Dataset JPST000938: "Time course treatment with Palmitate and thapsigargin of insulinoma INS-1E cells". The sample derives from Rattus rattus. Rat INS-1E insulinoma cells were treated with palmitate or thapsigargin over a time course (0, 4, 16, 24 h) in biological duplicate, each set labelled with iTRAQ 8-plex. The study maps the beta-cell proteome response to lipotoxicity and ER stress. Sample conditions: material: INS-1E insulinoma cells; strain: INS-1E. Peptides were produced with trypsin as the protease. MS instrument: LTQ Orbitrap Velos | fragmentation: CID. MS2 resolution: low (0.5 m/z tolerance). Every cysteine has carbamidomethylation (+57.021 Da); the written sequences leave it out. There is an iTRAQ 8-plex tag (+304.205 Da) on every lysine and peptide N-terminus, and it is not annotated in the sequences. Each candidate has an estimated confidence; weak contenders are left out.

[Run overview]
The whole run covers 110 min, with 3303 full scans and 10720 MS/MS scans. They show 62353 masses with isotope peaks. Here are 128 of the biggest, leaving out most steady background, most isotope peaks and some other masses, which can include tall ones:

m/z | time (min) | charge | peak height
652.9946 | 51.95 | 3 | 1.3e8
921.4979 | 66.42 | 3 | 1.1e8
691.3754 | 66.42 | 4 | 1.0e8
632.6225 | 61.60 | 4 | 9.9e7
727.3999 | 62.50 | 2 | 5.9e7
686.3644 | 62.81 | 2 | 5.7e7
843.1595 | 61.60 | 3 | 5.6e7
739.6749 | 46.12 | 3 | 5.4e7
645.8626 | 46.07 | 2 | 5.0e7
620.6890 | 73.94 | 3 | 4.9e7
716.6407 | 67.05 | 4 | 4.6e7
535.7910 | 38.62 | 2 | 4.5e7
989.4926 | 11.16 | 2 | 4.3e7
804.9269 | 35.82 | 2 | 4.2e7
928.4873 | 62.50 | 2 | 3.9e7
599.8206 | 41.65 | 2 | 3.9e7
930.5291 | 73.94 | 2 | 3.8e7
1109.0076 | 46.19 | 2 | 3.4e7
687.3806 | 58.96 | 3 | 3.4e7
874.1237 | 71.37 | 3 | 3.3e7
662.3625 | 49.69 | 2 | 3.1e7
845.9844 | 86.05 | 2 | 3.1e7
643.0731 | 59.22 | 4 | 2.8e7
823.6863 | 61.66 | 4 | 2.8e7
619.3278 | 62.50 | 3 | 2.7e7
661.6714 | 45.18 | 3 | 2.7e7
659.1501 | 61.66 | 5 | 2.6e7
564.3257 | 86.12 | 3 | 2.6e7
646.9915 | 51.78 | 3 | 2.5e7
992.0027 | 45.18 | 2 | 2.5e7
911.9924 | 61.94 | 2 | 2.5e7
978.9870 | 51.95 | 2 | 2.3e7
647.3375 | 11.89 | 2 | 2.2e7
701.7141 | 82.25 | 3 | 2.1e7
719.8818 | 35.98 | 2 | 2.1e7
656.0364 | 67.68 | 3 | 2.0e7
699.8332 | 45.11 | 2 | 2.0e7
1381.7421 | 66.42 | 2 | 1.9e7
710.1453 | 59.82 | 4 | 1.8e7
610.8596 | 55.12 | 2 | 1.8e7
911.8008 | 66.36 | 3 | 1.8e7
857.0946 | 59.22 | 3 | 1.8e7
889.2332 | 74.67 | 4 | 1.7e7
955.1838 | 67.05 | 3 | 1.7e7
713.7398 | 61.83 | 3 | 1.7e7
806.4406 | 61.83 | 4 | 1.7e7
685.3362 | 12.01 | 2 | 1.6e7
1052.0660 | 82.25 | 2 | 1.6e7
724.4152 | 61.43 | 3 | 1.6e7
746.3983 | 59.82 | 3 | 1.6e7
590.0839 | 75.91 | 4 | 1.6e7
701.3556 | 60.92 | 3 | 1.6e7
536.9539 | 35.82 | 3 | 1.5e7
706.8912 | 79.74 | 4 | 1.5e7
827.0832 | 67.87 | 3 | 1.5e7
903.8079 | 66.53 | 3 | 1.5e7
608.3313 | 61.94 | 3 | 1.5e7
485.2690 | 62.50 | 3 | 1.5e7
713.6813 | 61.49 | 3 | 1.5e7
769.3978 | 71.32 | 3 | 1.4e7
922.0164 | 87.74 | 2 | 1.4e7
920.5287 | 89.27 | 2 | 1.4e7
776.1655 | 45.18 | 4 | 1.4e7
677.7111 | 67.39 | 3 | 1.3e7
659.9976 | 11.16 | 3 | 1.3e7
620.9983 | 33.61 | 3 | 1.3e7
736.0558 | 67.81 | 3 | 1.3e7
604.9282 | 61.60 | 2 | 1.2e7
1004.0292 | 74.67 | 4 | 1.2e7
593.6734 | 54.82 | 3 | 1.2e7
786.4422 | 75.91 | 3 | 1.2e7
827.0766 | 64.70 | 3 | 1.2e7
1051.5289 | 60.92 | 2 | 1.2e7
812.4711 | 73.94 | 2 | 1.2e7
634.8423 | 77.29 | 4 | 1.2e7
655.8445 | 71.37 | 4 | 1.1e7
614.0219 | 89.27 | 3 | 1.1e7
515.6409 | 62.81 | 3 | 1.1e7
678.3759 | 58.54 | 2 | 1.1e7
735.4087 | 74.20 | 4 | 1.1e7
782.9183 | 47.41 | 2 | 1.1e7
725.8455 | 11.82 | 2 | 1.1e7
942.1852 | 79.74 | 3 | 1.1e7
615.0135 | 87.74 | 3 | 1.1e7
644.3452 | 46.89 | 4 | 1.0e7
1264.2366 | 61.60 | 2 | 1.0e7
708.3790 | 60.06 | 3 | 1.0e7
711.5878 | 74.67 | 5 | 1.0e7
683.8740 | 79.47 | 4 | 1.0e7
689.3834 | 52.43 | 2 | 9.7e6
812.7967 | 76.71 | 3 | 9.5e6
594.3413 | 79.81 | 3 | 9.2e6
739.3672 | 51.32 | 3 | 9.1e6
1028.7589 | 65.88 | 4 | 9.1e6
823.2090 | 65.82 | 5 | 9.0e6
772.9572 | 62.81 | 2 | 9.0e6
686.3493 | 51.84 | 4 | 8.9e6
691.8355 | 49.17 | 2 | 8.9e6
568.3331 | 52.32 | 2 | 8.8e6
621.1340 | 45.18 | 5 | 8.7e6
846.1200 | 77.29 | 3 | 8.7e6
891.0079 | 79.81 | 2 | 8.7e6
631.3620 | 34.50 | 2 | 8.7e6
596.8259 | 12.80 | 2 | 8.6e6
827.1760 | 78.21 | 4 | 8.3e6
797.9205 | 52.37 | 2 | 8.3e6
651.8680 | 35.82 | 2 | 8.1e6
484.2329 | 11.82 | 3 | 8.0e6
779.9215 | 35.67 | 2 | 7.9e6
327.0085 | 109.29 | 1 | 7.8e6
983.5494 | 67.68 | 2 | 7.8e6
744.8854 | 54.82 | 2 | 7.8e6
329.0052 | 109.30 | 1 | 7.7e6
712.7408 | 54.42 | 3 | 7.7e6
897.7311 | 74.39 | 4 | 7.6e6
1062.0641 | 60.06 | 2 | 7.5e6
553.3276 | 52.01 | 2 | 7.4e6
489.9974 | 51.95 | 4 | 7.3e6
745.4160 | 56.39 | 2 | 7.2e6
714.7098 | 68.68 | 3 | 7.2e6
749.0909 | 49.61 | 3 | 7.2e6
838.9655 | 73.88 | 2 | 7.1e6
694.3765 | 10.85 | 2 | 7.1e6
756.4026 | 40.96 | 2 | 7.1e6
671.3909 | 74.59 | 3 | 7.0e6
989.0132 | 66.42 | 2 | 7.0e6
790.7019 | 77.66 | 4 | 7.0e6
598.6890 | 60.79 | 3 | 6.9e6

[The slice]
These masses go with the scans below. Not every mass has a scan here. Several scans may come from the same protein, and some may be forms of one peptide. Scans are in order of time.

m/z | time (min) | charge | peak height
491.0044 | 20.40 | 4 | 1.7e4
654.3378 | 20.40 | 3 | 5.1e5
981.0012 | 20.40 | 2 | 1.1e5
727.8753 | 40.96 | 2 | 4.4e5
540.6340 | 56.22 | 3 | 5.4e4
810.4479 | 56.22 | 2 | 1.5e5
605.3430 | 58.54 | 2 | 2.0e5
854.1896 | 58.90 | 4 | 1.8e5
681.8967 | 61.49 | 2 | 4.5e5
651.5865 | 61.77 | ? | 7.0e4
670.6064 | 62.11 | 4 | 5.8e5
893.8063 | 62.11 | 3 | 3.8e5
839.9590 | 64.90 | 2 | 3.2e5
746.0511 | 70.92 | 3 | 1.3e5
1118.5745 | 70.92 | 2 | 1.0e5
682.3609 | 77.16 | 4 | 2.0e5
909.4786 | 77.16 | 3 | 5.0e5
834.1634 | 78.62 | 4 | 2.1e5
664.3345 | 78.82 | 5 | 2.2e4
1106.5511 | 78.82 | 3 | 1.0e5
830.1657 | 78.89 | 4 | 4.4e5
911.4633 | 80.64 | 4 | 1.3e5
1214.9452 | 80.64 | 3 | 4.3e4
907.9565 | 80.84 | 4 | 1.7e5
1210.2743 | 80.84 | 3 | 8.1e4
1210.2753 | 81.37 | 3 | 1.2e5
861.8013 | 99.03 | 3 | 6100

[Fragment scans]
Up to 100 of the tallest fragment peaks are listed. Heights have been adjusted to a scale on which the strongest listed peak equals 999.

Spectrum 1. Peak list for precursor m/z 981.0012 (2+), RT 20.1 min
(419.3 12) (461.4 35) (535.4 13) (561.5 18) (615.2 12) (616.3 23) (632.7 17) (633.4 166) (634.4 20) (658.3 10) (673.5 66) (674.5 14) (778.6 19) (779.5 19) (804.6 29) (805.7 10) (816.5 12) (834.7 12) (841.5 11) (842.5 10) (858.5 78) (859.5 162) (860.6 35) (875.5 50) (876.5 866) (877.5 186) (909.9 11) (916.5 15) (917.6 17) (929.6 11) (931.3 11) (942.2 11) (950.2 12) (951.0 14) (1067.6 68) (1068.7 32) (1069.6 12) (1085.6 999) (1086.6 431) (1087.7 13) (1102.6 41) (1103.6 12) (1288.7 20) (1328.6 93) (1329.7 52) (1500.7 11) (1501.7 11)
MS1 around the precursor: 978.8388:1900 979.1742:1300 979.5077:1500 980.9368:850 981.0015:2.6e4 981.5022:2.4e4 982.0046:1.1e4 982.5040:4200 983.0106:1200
Peak assignments: y8 at 859.5, y10 at 1085.6, b1 at 461.4, b3 at 633.4, b6 at 876.5, b8 at 1102.6, b10 at 1288.7, y10-H2O at 1067.6, b6-H2O at 858.5, y13 or b11-NH3 at 1328.6, b3 M+1 at 634.4, y8 M+1 at 860.6, b6 M+1 at 877.5, y10-H2O M+1 at 1068.7, y10 M+1 at 1086.6, b8 M+1 at 1103.6
Proposed peptide: RGDGADPEGEGVTLQR (fairly high)
Protein: Large neutral amino acids transporter small subunit 1 (Slc7a5, Q63016, Rattus norvegicus)

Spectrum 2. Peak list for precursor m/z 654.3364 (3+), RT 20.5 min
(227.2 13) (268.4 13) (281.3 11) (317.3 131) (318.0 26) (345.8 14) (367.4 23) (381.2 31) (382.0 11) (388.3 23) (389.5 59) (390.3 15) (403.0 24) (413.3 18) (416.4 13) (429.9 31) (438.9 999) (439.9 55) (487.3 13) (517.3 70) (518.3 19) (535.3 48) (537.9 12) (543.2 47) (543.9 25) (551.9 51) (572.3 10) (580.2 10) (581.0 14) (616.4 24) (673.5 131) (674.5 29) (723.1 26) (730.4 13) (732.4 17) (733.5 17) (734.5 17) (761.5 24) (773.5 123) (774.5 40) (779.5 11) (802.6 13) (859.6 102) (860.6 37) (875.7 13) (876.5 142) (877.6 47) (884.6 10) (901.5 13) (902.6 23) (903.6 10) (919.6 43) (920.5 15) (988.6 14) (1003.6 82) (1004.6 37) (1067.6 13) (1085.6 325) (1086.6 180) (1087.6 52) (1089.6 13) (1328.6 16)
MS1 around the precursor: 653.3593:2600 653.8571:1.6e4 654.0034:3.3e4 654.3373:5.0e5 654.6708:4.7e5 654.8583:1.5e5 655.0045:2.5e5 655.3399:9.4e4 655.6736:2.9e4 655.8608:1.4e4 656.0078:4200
The same neutral mass as scan 1, at another charge and at about the same time. The peaks in common include scan 1's b6, y8 and y10.
Peak assignments: y4 at 517.3, y8 at 859.6, y9 at 988.6, y10 at 1085.6, b3 2+ at 317.3, b5 at 761.5, b5 2+ at 381.2, b6 at 876.5, b6 2+ at 438.9, b8 2+ at 551.9, b12 2+ at 723.1, b13 2+ at 773.5, y6 or b11 2+ at 673.5, y8 M+1 at 860.6, b6 M+1 at 877.6, y10 M+1 at 1086.6
Proposed peptide: RGDGADPEGEGVTLQR (high)
Protein: Large neutral amino acids transporter small subunit 1 (Slc7a5, Q63016, Rattus norvegicus)

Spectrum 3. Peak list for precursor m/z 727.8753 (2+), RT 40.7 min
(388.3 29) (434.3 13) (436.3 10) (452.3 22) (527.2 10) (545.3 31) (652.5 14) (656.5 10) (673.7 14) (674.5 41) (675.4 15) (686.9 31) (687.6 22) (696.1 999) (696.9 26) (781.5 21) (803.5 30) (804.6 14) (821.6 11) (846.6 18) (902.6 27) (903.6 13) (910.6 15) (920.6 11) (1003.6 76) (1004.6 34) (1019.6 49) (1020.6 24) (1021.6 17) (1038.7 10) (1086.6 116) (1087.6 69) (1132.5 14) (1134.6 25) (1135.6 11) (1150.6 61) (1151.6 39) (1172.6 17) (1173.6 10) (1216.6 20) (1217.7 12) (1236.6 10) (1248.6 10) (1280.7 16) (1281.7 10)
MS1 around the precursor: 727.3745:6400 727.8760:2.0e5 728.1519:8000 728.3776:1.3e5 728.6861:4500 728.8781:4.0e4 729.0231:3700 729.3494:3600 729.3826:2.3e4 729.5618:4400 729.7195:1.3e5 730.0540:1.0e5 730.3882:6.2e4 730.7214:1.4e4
Peak assignments: y4 at 545.3, y5 at 674.5, y6 at 803.5, y7 at 902.6, y8 at 1003.6, b1 at 452.3, b4 at 781.5, b5 at 910.6, b8 at 1280.7, b7-NH3 at 1134.6, y5 M+1 at 675.4, y6 M+1 at 804.6, y7 M+1 at 903.6, y8 M+1 at 1004.6, b7-NH3 M+1 at 1135.6, b8 M+1 at 1281.7
Proposed peptide: M[+15.9949]TVEEQLER (high)
Protein: Pleckstrin homology domain containing A5 (Plekha5, E9PTG5, Rattus norvegicus)

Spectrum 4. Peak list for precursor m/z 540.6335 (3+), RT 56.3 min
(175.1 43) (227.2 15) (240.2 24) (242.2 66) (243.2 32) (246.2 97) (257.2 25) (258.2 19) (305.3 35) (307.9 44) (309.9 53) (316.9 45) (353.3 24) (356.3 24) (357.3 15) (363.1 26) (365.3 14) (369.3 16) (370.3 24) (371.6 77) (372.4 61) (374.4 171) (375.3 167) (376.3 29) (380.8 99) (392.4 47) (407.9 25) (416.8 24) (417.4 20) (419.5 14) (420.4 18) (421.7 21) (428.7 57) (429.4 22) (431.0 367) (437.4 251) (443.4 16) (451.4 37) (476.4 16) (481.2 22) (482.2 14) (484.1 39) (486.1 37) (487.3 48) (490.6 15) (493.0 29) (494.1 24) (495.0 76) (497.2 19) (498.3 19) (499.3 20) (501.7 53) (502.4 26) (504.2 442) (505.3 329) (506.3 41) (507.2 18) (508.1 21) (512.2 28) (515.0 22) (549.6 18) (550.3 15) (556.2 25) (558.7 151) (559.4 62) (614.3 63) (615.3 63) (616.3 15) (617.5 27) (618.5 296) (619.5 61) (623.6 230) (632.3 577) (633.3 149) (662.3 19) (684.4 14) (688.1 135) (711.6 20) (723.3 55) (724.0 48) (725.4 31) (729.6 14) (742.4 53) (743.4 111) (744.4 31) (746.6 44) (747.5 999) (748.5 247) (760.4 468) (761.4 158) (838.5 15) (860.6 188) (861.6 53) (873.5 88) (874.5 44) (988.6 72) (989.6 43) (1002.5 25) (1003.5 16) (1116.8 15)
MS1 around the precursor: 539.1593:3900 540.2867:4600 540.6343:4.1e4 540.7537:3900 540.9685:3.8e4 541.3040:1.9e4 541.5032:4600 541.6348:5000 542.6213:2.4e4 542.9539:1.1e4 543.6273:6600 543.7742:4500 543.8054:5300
Peak assignments: y1 at 175.1, y2 at 246.2, y4 at 504.2, y5 at 632.3, y5 2+ at 316.9, y6 at 760.4, y6 2+ at 380.8, y7 at 873.5, y7 2+ at 437.4, y8 at 1002.5, b1 at 392.4, b3 at 618.5, b4 at 747.5, b4 2+ at 374.4, b5 at 860.6, b5 2+ at 431.0, b6 at 988.6, b8 2+ at 623.6, b9 2+ at 688.1, y6-NH3 at 743.4, y9 2+ or b7 2+ at 558.7, b3 M+1 at 619.5, y5 M+1 at 633.3, y6-NH3 M+1 at 744.4, b4 M+1 at 748.5, y6 M+1 at 761.4, b5 M+1 at 861.6, y7 M+1 at 874.5, b6 M+1 at 989.6, y8 M+1 at 1003.5
Proposed peptide: SLLEIQQEEAR (high)
Protein: GRB10 interacting GYF protein 2 (Gigyf2, A0A096MKC0, Rattus norvegicus)

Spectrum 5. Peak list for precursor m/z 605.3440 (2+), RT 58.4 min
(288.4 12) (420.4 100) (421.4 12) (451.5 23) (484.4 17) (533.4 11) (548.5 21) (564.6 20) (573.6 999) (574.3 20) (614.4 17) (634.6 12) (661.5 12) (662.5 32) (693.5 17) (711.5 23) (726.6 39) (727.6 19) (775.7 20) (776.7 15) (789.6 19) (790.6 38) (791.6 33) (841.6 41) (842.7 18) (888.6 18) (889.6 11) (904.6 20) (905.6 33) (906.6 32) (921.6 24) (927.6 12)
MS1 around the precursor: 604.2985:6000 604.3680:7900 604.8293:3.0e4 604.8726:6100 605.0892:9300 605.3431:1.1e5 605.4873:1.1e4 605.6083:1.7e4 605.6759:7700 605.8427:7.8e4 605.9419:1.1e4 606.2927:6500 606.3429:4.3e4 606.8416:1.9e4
Peak assignments: y4 at 548.5, y6 at 790.6, b1 at 420.4, b3 at 662.5, b4 at 775.7, b5 at 888.6, b1 M+1 at 421.4, b5 M+1 at 889.6
Proposed peptide: DLELLM[+15.9949]R (low) or DEIPYLR (very low)
Different peptides fit this precursor.
Protein: Centromere protein T (Cenpt, Q561R1, Rattus norvegicus), if the peptide is right

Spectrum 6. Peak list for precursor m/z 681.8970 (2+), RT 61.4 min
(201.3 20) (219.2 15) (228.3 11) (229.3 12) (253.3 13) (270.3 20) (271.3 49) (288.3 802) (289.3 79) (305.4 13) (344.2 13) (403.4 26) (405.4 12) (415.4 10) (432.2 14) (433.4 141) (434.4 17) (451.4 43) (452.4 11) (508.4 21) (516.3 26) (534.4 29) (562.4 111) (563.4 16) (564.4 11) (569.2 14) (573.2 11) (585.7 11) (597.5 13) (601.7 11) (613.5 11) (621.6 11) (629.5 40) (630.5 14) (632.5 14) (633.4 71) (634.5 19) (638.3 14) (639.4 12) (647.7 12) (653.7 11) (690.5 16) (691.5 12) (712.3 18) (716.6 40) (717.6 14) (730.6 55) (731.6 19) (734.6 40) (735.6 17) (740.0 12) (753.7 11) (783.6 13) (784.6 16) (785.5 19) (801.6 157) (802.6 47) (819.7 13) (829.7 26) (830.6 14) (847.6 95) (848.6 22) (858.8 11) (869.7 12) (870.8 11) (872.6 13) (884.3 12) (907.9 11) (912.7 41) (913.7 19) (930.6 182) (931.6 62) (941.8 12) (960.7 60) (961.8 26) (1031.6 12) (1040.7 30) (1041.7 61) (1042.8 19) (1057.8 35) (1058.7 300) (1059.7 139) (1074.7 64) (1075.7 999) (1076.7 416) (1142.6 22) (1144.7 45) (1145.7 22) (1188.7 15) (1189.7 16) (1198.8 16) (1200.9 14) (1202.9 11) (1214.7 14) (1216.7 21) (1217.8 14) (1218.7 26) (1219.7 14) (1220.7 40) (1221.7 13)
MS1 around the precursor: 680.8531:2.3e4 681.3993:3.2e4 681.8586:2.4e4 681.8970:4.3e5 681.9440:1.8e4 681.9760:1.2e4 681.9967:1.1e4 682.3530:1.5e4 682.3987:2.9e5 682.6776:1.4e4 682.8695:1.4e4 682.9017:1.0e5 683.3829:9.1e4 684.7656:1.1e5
Peak assignments: y2 at 288.3, y3 at 403.4, y4 at 516.3, y5 at 629.5, y6 at 730.6, y7 at 801.6, y8 at 930.6, b1 at 433.4, b2 at 562.4, b3 at 633.4, b4 at 734.6, b5 at 847.6, b6 at 960.7, b7 at 1075.7, y2-H2O at 270.3, y2-NH3 at 271.3, y8-H2O at 912.7, b4-H2O at 716.6, b5-H2O at 829.7, b7-H2O at 1057.8, b7-NH3 at 1058.7, a2 at 534.4, b1 M+1 at 434.4, b2 M+1 at 563.4, y5 M+1 at 630.5, b3 M+1 at 634.5, y6 M+1 at 731.6, b4 M+1 at 735.6, y7 M+1 at 802.6, b5 M+1 at 848.6, y8-H2O M+1 at 913.7, y8 M+1 at 931.6, b6 M+1 at 961.8, b7-NH3 M+1 at 1059.7, b7 M+1 at 1076.7
Proposed peptide: QEATLLDLR (high)
Protein: Trafficking protein particle complex subunit 10 (Trappc10, F1MAQ4, Rattus norvegicus)

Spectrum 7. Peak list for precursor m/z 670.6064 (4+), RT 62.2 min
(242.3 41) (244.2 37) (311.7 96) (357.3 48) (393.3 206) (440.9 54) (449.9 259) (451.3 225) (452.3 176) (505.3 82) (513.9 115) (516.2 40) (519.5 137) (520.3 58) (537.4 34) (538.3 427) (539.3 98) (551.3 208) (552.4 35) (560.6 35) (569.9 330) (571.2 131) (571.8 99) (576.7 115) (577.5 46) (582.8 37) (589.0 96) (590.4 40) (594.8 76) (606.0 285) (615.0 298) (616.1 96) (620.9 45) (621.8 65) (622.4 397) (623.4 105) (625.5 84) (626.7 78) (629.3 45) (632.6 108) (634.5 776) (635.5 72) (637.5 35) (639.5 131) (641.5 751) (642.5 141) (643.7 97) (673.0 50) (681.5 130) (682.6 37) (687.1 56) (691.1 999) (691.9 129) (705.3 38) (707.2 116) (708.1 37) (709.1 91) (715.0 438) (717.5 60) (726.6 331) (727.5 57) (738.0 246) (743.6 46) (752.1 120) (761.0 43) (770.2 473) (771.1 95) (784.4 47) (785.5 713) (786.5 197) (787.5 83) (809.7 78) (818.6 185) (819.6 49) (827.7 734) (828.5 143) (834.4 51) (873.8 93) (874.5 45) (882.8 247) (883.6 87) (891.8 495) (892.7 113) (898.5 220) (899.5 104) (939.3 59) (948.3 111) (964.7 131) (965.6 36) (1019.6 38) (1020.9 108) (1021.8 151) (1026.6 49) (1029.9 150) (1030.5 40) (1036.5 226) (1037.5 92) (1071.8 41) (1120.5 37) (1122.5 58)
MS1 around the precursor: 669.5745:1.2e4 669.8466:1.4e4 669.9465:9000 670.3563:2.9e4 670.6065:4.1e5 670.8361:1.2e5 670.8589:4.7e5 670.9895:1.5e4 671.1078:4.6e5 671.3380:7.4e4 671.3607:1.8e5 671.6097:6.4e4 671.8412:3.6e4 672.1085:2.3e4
Peak assignments: y1 at 451.3, y2 at 538.3, y3 at 639.5, y6 2+ at 519.5, y8 2+ at 634.5, y9 2+ at 691.1, y10 2+ at 726.6, y11 2+ at 770.2, y12 2+ at 827.7, y13 2+ at 891.8, y14 2+ at 948.3, y14 3+ at 632.6, y15 2+ at 1029.9, b2 at 551.3, b3 at 622.4, b4 at 785.5, b5 at 898.5, b6 at 1026.6, b10 2+ at 707.2, b14 2+ at 964.7, b16 2+ at 1071.8, b9-H2O 2+ at 641.5, y11 3+ or b6 2+ at 513.9, y2 M+1 at 539.3, b2 M+1 at 552.4, b3 M+1 at 623.4, b4 M+1 at 786.5, b5 M+1 at 899.5
Proposed peptide: M[+15.9949]VAYLQDSALDDERLTSK (high)
Protein: GRB10 interacting GYF protein 2 (Gigyf2, A0A096MKC0, Rattus norvegicus)

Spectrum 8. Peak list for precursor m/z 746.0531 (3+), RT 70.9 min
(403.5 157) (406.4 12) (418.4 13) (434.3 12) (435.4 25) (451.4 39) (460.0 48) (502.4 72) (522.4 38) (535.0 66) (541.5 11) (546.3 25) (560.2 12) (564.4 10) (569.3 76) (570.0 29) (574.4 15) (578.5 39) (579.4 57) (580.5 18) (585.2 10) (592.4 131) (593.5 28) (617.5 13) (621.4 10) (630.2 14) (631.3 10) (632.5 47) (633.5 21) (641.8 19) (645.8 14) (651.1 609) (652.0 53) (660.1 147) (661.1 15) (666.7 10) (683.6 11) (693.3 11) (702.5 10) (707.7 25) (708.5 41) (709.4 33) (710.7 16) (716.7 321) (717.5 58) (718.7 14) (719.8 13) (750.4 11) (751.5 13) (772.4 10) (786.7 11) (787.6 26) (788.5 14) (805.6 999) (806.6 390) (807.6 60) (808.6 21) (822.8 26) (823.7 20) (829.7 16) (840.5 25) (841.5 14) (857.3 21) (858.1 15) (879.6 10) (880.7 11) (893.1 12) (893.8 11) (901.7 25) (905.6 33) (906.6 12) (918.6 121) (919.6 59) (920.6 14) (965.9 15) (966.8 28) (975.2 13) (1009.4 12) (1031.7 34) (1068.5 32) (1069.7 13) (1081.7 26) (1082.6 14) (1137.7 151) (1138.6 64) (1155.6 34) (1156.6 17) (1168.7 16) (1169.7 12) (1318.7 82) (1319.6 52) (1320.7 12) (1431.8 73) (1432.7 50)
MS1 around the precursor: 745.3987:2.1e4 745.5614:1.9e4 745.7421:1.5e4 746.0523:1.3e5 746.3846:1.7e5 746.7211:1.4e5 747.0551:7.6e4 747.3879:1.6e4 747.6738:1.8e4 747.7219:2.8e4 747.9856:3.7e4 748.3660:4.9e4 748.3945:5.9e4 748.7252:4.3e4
Peak assignments: y3 at 435.4, y4 at 522.4, y5 at 579.4, y6 at 708.5, y7 at 805.6, y7 2+ at 403.5, y8 at 918.6, y8 2+ at 460.0, y9 at 1081.7, b3 at 592.4, b6 at 905.6, b7 at 1068.5, b8 at 1155.6, b8 2+ at 578.5, b9 at 1318.7, b9 2+ at 660.1, b10 at 1431.8, b10 2+ at 716.7, b16 2+ at 1031.7, y7-H2O at 787.6, b8-H2O at 1137.7, b9-H2O 2+ at 651.1, y5 M+1 at 580.5, b3 M+1 at 593.5, y7-H2O M+1 at 788.5, y7 M+1 at 806.6, b6 M+1 at 906.6, y8 M+1 at 919.6, b7 M+1 at 1069.7, y9 M+1 at 1082.6, b8-H2O M+1 at 1138.6, b8 M+1 at 1156.6, b9 M+1 at 1319.6, b10 M+1 at 1432.7
Proposed peptide: TSVPTDYSYLPEGSFIR (high)
Protein: Focadhesin (Focad, F1LU27, Rattus norvegicus)

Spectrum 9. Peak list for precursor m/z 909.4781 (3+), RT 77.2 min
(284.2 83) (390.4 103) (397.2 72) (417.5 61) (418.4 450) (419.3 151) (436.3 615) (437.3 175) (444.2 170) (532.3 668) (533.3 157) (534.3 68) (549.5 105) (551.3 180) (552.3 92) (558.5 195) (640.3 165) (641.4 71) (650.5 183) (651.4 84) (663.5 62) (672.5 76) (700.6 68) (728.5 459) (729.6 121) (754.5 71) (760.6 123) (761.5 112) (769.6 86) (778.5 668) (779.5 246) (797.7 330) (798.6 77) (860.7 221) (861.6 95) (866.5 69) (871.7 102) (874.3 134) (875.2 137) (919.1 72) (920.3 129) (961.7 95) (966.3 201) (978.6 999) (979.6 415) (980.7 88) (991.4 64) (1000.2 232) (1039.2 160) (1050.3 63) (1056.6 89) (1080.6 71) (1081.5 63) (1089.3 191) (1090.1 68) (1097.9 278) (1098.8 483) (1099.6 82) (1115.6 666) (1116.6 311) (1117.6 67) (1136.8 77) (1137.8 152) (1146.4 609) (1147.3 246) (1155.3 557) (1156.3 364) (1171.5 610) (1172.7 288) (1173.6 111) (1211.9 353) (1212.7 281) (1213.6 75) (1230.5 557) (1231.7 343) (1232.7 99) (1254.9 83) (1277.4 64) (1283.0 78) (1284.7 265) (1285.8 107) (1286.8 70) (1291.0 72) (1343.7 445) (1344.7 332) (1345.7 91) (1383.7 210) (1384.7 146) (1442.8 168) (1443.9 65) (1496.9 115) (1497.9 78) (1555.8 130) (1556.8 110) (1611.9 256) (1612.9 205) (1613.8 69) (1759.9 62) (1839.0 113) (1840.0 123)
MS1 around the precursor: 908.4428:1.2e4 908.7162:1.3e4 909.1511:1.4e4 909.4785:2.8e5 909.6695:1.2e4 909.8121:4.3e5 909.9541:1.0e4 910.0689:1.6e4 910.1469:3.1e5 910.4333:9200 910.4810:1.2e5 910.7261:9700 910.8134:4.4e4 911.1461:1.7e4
Peak assignments: y3 at 436.3, y4 at 551.3, y5 at 650.5, y8 at 978.6, y9 at 1115.6, y9 2+ at 558.5, y10 at 1230.5, y11 at 1343.7, y11 2+ at 672.5, y12 at 1442.8, y13 at 1555.8, y15 2+ at 871.7, y16 at 1839.0, y16 2+ at 920.3, y17 2+ at 1000.2, y20 2+ at 1155.3, b1 at 418.4, b2 at 532.3, b4 at 728.5, b7 at 1056.6, b8 at 1171.5, b9 at 1284.7, b10 at 1383.7, b11 at 1496.9, b12 at 1611.9, b13 2+ at 875.2, b16 2+ at 1039.2, b18 2+ at 1146.4, y11-H2O 2+ at 663.5, y13-H2O 2+ at 769.6, b12-H2O 2+ at 797.7, b15-H2O 2+ at 966.3, a1 at 390.4, a4 at 700.6, y6 or y13 2+ at 778.5, b1 M+1 at 419.3, y3 M+1 at 437.3, y5 M+1 at 651.4, b4 M+1 at 729.6, y8 M+1 at 979.6, y9 M+1 at 1116.6, b8 M+1 at 1172.7, y10 M+1 at 1231.7, b9 M+1 at 1285.8, y11 M+1 at 1344.7, b10 M+1 at 1384.7, y12 M+1 at 1443.9, b11 M+1 at 1497.9, y13 M+1 at 1556.8, b12 M+1 at 1612.9, y16 M+1 at 1840.0
Proposed peptide: INPVCPADLVIDHSIQVDFNR (high)
Protein: Aconitase 1 (Aco1, A0A8I5ZLC2, Rattus norvegicus)

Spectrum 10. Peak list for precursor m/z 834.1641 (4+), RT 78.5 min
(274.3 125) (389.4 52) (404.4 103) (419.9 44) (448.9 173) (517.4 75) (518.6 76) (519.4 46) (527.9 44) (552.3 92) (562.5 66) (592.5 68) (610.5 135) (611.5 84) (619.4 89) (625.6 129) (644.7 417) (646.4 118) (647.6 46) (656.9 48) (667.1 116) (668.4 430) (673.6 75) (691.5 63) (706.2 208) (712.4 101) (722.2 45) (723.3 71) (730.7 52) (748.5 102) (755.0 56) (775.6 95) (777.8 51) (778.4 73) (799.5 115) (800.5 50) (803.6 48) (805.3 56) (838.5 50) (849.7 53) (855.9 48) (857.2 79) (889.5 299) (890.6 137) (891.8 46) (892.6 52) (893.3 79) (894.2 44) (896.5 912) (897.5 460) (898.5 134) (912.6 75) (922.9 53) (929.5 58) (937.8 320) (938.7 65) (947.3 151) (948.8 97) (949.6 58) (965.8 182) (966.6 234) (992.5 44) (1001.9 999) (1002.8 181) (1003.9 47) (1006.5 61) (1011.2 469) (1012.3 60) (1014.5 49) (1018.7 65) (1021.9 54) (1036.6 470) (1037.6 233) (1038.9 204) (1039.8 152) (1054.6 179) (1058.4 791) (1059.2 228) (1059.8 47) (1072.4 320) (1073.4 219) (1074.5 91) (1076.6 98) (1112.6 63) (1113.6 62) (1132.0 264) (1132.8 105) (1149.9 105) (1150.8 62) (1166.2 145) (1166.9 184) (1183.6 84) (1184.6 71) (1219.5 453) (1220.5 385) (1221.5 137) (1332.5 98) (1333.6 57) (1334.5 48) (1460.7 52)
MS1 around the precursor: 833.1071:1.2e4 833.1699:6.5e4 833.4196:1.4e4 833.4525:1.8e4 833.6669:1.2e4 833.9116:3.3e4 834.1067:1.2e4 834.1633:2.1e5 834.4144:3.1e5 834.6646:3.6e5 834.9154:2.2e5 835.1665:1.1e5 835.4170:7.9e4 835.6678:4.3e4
Peak assignments: y2 at 274.3, y3 at 389.4, y4 at 552.3, y5 at 712.4, y6 at 799.5, y7 at 912.6, y8 at 1072.4, y9 at 1219.5, y9 2+ at 610.5, y10 at 1332.5, y10 2+ at 667.1, y12 at 1460.7, y13 2+ at 947.3, y14 2+ at 1011.2, y16 2+ at 1149.9, b1 at 404.4, b2 at 517.4, b3 at 646.4, b4 at 775.6, b6 at 889.5, b7 at 1036.6, b8 at 1183.6, b11 2+ at 937.8, b13 2+ at 1001.9, b14 2+ at 1058.4, b15 2+ at 1132.0, b7-H2O at 1018.7, b3 M+1 at 647.6, y6 M+1 at 800.5, b6 M+1 at 890.6, b7 M+1 at 1037.6, y8 M+1 at 1073.4, b8 M+1 at 1184.6, y9 M+1 at 1220.5, y10 M+1 at 1333.6
Proposed peptide: VLEEGGFFEEKGAIFCP[+15.9949]SCYDVR (fairly high)
Protein: PDZ and LIM domain protein 7 (Pdlim7, Q9Z1Z9, Rattus norvegicus)

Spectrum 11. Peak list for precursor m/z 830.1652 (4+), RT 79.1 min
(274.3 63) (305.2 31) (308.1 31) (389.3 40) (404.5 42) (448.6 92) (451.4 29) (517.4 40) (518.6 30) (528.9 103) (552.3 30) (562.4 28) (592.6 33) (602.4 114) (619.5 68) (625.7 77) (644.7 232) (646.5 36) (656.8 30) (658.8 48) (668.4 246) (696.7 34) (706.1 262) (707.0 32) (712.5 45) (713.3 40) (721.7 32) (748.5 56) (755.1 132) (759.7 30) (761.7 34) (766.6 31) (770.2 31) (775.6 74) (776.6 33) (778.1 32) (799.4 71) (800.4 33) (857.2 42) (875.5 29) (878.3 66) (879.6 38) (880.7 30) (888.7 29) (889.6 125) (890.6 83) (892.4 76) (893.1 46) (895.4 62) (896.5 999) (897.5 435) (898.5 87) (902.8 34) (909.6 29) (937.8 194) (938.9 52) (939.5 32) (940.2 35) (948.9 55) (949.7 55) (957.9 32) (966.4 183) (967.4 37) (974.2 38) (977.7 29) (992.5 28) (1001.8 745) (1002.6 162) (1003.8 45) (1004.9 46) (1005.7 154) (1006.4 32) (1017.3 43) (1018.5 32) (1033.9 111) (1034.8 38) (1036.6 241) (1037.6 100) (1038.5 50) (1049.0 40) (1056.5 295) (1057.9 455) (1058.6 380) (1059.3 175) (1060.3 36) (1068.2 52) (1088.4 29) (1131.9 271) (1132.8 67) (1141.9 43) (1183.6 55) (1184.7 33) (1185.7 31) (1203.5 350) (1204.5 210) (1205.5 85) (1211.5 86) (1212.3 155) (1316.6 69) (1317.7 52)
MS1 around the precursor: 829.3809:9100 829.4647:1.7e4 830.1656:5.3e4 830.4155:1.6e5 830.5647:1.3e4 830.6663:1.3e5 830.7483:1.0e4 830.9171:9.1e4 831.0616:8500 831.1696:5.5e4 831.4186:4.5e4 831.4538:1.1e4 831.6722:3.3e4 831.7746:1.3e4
Against scan 10, this peptide measures about 16.00 Da lighter. The peaks in common include scan 10's b11 2+, b13 2+, b14 2+, b15 2+, y2, y3, y4 and y6. Moved by the same mass, divided by the ion's charge: scan 10's y7 to 896.5, y8 to 1056.5, y9 to 1203.5, y9 2+ to 602.4, y10 to 1316.6.
Peak assignments: y2 at 274.3, y3 at 389.3, y4 at 552.3, y6 at 799.4, y7 at 896.5, y8 at 1056.5, y8 2+ at 528.9, y9 at 1203.5, y9 2+ at 602.4, y10 at 1316.6, y15 2+ at 1068.2, b1 at 404.5, b2 at 517.4, b3 at 646.5, b4 at 775.6, b6 at 889.6, b7 at 1036.6, b8 at 1183.6, b11 2+ at 937.8, b13 2+ at 1001.8, b14 2+ at 1057.9, b15 2+ at 1131.9, b16 2+ at 1211.5, y15-H2O 2+ at 1059.3, b12 2+ or y22-H2O 3+ at 966.4, b4 M+1 at 776.6, y6 M+1 at 800.4, b6 M+1 at 890.6, y7 M+1 at 897.5, b7 M+1 at 1037.6, b8 M+1 at 1184.7, y9 M+1 at 1204.5, y10 M+1 at 1317.7
Proposed peptide: VLEEGGFFEEKGAIFCPSCYDVR (high)
Protein: PDZ and LIM domain protein 7 (Pdlim7, Q9Z1Z9, Rattus norvegicus)

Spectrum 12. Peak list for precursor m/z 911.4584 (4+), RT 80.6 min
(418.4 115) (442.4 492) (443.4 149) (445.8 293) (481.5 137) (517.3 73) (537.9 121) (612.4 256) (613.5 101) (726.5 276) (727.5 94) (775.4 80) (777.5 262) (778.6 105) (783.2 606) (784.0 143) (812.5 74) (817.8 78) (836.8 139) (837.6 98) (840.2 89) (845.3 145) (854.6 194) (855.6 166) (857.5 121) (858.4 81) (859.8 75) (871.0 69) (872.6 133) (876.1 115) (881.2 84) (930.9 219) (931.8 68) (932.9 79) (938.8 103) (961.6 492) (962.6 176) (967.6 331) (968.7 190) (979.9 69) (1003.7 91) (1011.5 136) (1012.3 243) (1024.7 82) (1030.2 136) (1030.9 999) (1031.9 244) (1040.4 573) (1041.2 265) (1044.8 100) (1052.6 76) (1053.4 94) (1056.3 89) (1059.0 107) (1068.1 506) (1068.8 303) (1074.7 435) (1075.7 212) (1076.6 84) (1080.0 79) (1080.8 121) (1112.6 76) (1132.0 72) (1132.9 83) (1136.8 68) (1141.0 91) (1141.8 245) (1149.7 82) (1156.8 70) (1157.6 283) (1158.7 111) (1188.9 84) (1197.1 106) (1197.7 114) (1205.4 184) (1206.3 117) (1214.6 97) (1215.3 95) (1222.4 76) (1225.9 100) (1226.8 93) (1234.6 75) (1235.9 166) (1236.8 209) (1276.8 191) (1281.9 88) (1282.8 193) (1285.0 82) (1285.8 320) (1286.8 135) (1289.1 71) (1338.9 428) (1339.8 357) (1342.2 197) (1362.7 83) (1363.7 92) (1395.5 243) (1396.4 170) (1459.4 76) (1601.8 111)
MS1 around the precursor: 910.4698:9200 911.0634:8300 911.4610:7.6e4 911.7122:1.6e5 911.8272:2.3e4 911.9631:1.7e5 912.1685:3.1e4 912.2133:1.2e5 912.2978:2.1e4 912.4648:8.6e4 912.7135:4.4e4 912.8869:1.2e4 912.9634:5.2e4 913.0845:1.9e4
Peak assignments: y4 at 442.4, y6 at 612.4, y7 at 726.5, y8 at 854.6, y9 at 967.6, y10 at 1080.8, y19 2+ at 1040.4, y21 2+ at 1205.4, y22 3+ at 857.5, b5 at 777.5, b7 at 961.6, b8 at 1074.7, b9 at 1234.6, b10 at 1362.7, b11 2+ at 783.2, b19 2+ at 1225.9, b21 2+ at 1338.9, b22 2+ at 1395.5, b23 2+ at 1459.4, b2-H2O at 517.3, b6-H2O at 872.6, y4 M+1 at 443.4, y6 M+1 at 613.5, y7 M+1 at 727.5, b5 M+1 at 778.6, b7 M+1 at 962.6, y9 M+1 at 968.7, b8 M+1 at 1075.7
Proposed peptide: ETGANLAICQW[+15.9949]GFDDEANHLLLQNGLPAVR (very low)
Protein: T-complex protein 1 subunit epsilon (Cct5, Q68FQ0, Rattus norvegicus), if the peptide is right

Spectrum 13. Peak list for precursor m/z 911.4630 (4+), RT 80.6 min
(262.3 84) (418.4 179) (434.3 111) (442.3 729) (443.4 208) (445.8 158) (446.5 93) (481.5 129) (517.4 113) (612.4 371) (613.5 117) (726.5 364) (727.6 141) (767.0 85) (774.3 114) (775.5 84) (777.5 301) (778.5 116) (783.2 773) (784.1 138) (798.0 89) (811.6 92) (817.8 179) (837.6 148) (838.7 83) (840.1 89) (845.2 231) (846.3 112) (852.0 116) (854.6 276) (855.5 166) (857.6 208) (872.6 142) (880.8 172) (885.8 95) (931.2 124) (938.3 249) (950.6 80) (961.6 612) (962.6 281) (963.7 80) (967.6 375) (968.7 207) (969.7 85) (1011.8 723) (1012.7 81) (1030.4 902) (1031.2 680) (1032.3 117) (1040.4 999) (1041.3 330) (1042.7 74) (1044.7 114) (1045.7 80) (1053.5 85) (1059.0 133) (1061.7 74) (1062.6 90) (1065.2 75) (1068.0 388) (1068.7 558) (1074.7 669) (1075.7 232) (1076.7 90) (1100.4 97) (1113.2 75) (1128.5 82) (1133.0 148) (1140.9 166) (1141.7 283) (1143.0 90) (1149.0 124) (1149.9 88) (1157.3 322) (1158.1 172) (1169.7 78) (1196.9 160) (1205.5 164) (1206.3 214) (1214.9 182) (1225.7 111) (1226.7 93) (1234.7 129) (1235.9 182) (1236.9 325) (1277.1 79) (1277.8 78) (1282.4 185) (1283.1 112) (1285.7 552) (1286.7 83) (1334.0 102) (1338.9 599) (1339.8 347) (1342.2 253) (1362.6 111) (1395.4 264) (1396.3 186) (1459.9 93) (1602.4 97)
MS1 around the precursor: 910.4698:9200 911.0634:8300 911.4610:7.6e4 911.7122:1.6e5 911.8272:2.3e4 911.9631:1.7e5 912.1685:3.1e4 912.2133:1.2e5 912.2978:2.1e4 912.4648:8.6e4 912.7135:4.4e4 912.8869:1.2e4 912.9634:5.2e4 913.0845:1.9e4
Peak assignments: y4 at 442.3, y6 at 612.4, y7 at 726.5, y8 at 854.6, y9 at 967.6, y16 2+ at 880.8, y17 2+ at 938.3, y18 2+ at 1011.8, y19 2+ at 1040.4, y21 2+ at 1205.5, b1 at 434.3, b5 at 777.5, b7 at 961.6, b8 at 1074.7, b9 at 1234.7, b18 2+ at 1157.3, b19 2+ at 1225.7, b20 2+ at 1282.4, b21 2+ at 1338.9, b22 2+ at 1395.4, y8-NH3 at 837.6, y9-NH3 at 950.6, b2-H2O at 517.4, b6-H2O at 872.6, y4 M+1 at 443.4, y6 M+1 at 613.5, y7 M+1 at 727.6, b5 M+1 at 778.5, y8-NH3 M+1 at 838.7, y8 M+1 at 855.5, b7 M+1 at 962.6, y9 M+1 at 968.7, b8 M+1 at 1075.7
Proposed peptide: ETGANLAICQW[+15.9949]GFDDEANHLLLQNGLPAVR (fairly high)
Protein: T-complex protein 1 subunit epsilon (Cct5, Q68FQ0, Rattus norvegicus)

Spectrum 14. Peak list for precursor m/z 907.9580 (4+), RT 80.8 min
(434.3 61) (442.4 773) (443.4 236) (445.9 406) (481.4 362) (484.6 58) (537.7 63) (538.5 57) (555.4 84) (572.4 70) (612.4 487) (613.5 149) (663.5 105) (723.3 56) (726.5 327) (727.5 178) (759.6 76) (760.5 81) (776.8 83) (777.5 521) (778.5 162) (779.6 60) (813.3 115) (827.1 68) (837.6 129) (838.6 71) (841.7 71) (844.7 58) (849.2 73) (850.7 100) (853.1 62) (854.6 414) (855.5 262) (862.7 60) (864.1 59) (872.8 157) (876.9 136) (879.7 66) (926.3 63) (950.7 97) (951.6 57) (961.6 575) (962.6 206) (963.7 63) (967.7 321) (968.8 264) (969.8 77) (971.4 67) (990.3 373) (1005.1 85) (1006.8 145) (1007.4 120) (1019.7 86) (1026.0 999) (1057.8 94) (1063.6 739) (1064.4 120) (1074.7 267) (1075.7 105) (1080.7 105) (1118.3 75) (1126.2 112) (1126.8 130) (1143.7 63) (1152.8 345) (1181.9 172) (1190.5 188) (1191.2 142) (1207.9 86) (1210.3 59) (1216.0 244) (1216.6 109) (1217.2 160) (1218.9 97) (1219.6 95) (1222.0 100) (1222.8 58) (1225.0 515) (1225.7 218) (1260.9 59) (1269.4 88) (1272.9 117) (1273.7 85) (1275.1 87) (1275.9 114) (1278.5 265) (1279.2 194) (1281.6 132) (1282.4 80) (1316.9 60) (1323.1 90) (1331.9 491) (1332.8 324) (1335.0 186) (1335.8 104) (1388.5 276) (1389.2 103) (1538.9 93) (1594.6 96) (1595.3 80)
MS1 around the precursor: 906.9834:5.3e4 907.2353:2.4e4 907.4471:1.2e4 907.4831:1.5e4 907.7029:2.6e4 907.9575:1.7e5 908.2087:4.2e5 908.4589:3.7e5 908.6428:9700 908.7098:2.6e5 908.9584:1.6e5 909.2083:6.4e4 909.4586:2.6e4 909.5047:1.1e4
Peak assignments: y4 at 442.4, y5 at 555.4, y6 at 612.4, y8 at 855.5, y12 at 1331.9, b1 at 434.3, b4 at 663.5, b5 at 777.5, b6 2+ at 445.9, b7 at 961.6, b7 2+ at 481.4, b8 at 1074.7, b5-NH3 at 760.5, y4 M+1 at 443.4, y6 M+1 at 613.5, b5 M+1 at 778.5, b7 M+1 at 962.6, b8 M+1 at 1075.7, y12 M+1 at 1332.8
Proposed peptide: ETGANLAICQWGFDDEANHLLLQN[+0.9840]GLPAVR as its M+1 isotope (fairly high)
Protein: T-complex protein 1 subunit epsilon (Cct5, Q68FQ0, Rattus norvegicus)

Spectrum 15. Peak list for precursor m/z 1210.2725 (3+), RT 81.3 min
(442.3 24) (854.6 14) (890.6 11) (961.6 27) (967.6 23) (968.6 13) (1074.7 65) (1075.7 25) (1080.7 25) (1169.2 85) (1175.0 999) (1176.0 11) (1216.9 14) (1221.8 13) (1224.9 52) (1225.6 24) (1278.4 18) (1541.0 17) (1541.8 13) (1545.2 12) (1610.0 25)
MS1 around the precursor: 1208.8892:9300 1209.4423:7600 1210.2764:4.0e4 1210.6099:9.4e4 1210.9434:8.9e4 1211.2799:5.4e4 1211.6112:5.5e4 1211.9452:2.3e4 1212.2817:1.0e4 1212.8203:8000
Peak assignments: y4 at 442.3, y8 at 854.6, y9 at 967.6, y10 at 1080.7, b6 at 890.6, b7 at 961.6, b8 at 1074.7, y9 M+1 at 968.6, b8 M+1 at 1075.7
Proposed peptide: ETGANLAICQWGFDDEAN[+0.9840]HLLLQNGLPAVR as its M+1 isotope (low) or ETGANLAICQ[+0.9840]WGFDDEANHLLLQNGLPAVR as its M+1 isotope (very low) or ETGANLAICQWGFDDEANHLLLQNGLPAVR as its M+2 isotope (very low)
A deamidated peptide is hard to tell from a heavier isotope of the unmodified one.
Protein: T-complex protein 1 subunit epsilon (Cct5, Q68FQ0, Rattus norvegicus), if the peptide is right

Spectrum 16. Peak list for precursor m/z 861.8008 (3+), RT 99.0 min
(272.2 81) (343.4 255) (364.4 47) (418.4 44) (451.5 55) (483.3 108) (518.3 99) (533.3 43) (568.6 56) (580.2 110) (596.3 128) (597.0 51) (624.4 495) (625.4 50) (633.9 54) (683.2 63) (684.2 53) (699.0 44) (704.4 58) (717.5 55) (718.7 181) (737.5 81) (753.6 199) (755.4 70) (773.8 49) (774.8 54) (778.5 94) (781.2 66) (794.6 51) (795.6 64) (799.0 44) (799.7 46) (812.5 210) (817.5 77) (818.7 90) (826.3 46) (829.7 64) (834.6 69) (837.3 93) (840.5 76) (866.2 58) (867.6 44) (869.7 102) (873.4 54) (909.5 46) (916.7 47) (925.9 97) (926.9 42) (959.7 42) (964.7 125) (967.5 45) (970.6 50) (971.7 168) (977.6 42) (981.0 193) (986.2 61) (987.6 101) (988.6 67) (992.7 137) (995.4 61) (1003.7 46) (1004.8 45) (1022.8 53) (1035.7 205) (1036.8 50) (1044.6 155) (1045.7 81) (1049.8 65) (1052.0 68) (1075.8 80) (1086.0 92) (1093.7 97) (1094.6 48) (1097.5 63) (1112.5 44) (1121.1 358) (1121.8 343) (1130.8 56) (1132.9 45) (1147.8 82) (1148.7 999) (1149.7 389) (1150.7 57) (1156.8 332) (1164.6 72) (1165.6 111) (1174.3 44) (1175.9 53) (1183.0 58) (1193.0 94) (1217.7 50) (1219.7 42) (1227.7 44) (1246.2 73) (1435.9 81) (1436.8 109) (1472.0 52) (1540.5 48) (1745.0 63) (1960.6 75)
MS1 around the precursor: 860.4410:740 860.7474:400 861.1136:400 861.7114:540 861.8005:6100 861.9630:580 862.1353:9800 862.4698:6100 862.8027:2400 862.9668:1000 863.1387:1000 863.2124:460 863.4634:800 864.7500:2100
Peak assignments: y2 at 272.2, y3 at 343.4, y7 at 753.6, y8 at 840.5, y9 at 987.6, y10 at 1044.6, y13 at 1435.9, y13 2+ at 718.7, b4 at 737.5, b6 at 964.7, b7 at 1035.7, b8 at 1148.7, b12 2+ at 799.0, b17 2+ at 1086.0, b18 2+ at 1121.1, b19 2+ at 1156.8, y9-NH3 at 970.6, b5-NH3 at 834.6, b8-H2O at 1130.8, b19-H2O 2+ at 1147.8, y11 2+ or a3 at 596.3, y6 or b3 at 624.4, b15-H2O 2+ or y18-H2O 2+ at 971.7, y9 M+1 at 988.6, b7 M+1 at 1036.8, y10 M+1 at 1045.7, b8 M+1 at 1149.7
Proposed peptide: N[+0.9840]GFLNLALPFFGFSEPLAAPR (fairly high) or NGFLN[+0.9840]LALPFFGFSEPLAAPR (very low)
The site of the modification is ambiguous.
Protein: Ubiquitin-like modifier-activating enzyme 1 (Uba1, Q5U300, Rattus norvegicus)

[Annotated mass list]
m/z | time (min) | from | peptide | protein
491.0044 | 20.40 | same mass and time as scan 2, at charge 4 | RGDGADPEGEGVTLQR | Slc7a5
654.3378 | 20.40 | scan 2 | RGDGADPEGEGVTLQR | Slc7a5
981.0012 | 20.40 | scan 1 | RGDGADPEGEGVTLQR | Slc7a5
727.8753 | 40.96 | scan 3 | M[+15.9949]TVEEQLER | Plekha5
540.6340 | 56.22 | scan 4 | SLLEIQQEEAR | Gigyf2
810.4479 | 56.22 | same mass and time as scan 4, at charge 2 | SLLEIQQEEAR | Gigyf2
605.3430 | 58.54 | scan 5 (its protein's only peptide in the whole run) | DLELLM[+15.9949]R (only a guess) | Cenpt, if the peptide is right (rests on one peptide)
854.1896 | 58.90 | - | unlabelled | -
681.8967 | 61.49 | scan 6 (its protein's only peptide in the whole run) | QEATLLDLR | Trappc10 (rests on one peptide)
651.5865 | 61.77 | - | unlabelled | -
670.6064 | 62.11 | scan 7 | M[+15.9949]VAYLQDSALDDERLTSK | Gigyf2
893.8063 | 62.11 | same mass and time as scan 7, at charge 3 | M[+15.9949]VAYLQDSALDDERLTSK | Gigyf2
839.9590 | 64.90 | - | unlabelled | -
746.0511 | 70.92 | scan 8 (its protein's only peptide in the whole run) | TSVPTDYSYLPEGSFIR | Focad (rests on one peptide)
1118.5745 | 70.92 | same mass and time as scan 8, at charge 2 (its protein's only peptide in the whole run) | TSVPTDYSYLPEGSFIR | Focad (rests on one peptide)
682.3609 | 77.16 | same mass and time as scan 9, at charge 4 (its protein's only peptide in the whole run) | INPVCPADLVIDHSIQVDFNR | Aco1 (rests on one peptide)
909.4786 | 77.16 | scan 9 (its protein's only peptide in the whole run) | INPVCPADLVIDHSIQVDFNR | Aco1 (rests on one peptide)
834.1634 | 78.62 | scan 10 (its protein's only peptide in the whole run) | VLEEGGFFEEKGAIFCP[+15.9949]SCYDVR | Pdlim7 (rests on one peptide)
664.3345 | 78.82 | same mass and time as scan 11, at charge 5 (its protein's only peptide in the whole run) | VLEEGGFFEEKGAIFCPSCYDVR | Pdlim7 (rests on one peptide)
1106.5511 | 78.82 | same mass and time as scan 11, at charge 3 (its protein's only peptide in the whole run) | VLEEGGFFEEKGAIFCPSCYDVR | Pdlim7 (rests on one peptide)
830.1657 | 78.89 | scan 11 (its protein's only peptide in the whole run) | VLEEGGFFEEKGAIFCPSCYDVR | Pdlim7 (rests on one peptide)
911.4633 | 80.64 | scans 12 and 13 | ETGANLAICQW[+15.9949]GFDDEANHLLLQNGLPAVR | Cct5
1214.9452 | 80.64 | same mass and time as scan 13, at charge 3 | ETGANLAICQW[+15.9949]GFDDEANHLLLQNGLPAVR | Cct5
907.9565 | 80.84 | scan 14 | ETGANLAICQWGFDDEANHLLLQN[+0.9840]GLPAVR as its M+1 isotope | Cct5
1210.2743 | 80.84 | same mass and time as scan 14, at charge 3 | ETGANLAICQWGFDDEANHLLLQN[+0.9840]GLPAVR as its M+1 isotope | Cct5
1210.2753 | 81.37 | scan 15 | ETGANLAICQWGFDDEAN[+0.9840]HLLLQNGLPAVR as its M+1 isotope (only a guess) | Cct5, if the peptide is right
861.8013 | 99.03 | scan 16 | N[+0.9840]GFLNLALPFFGFSEPLAAPR (site uncertain) | Uba1

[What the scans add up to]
- Scans 4 and 7: 2 peptides of GRB10 interacting GYF protein 2 (Gigyf2, A0A096MKC0, Rattus norvegicus). These scans cover residues 499-516 and 1003-1013 of its 1307 residues.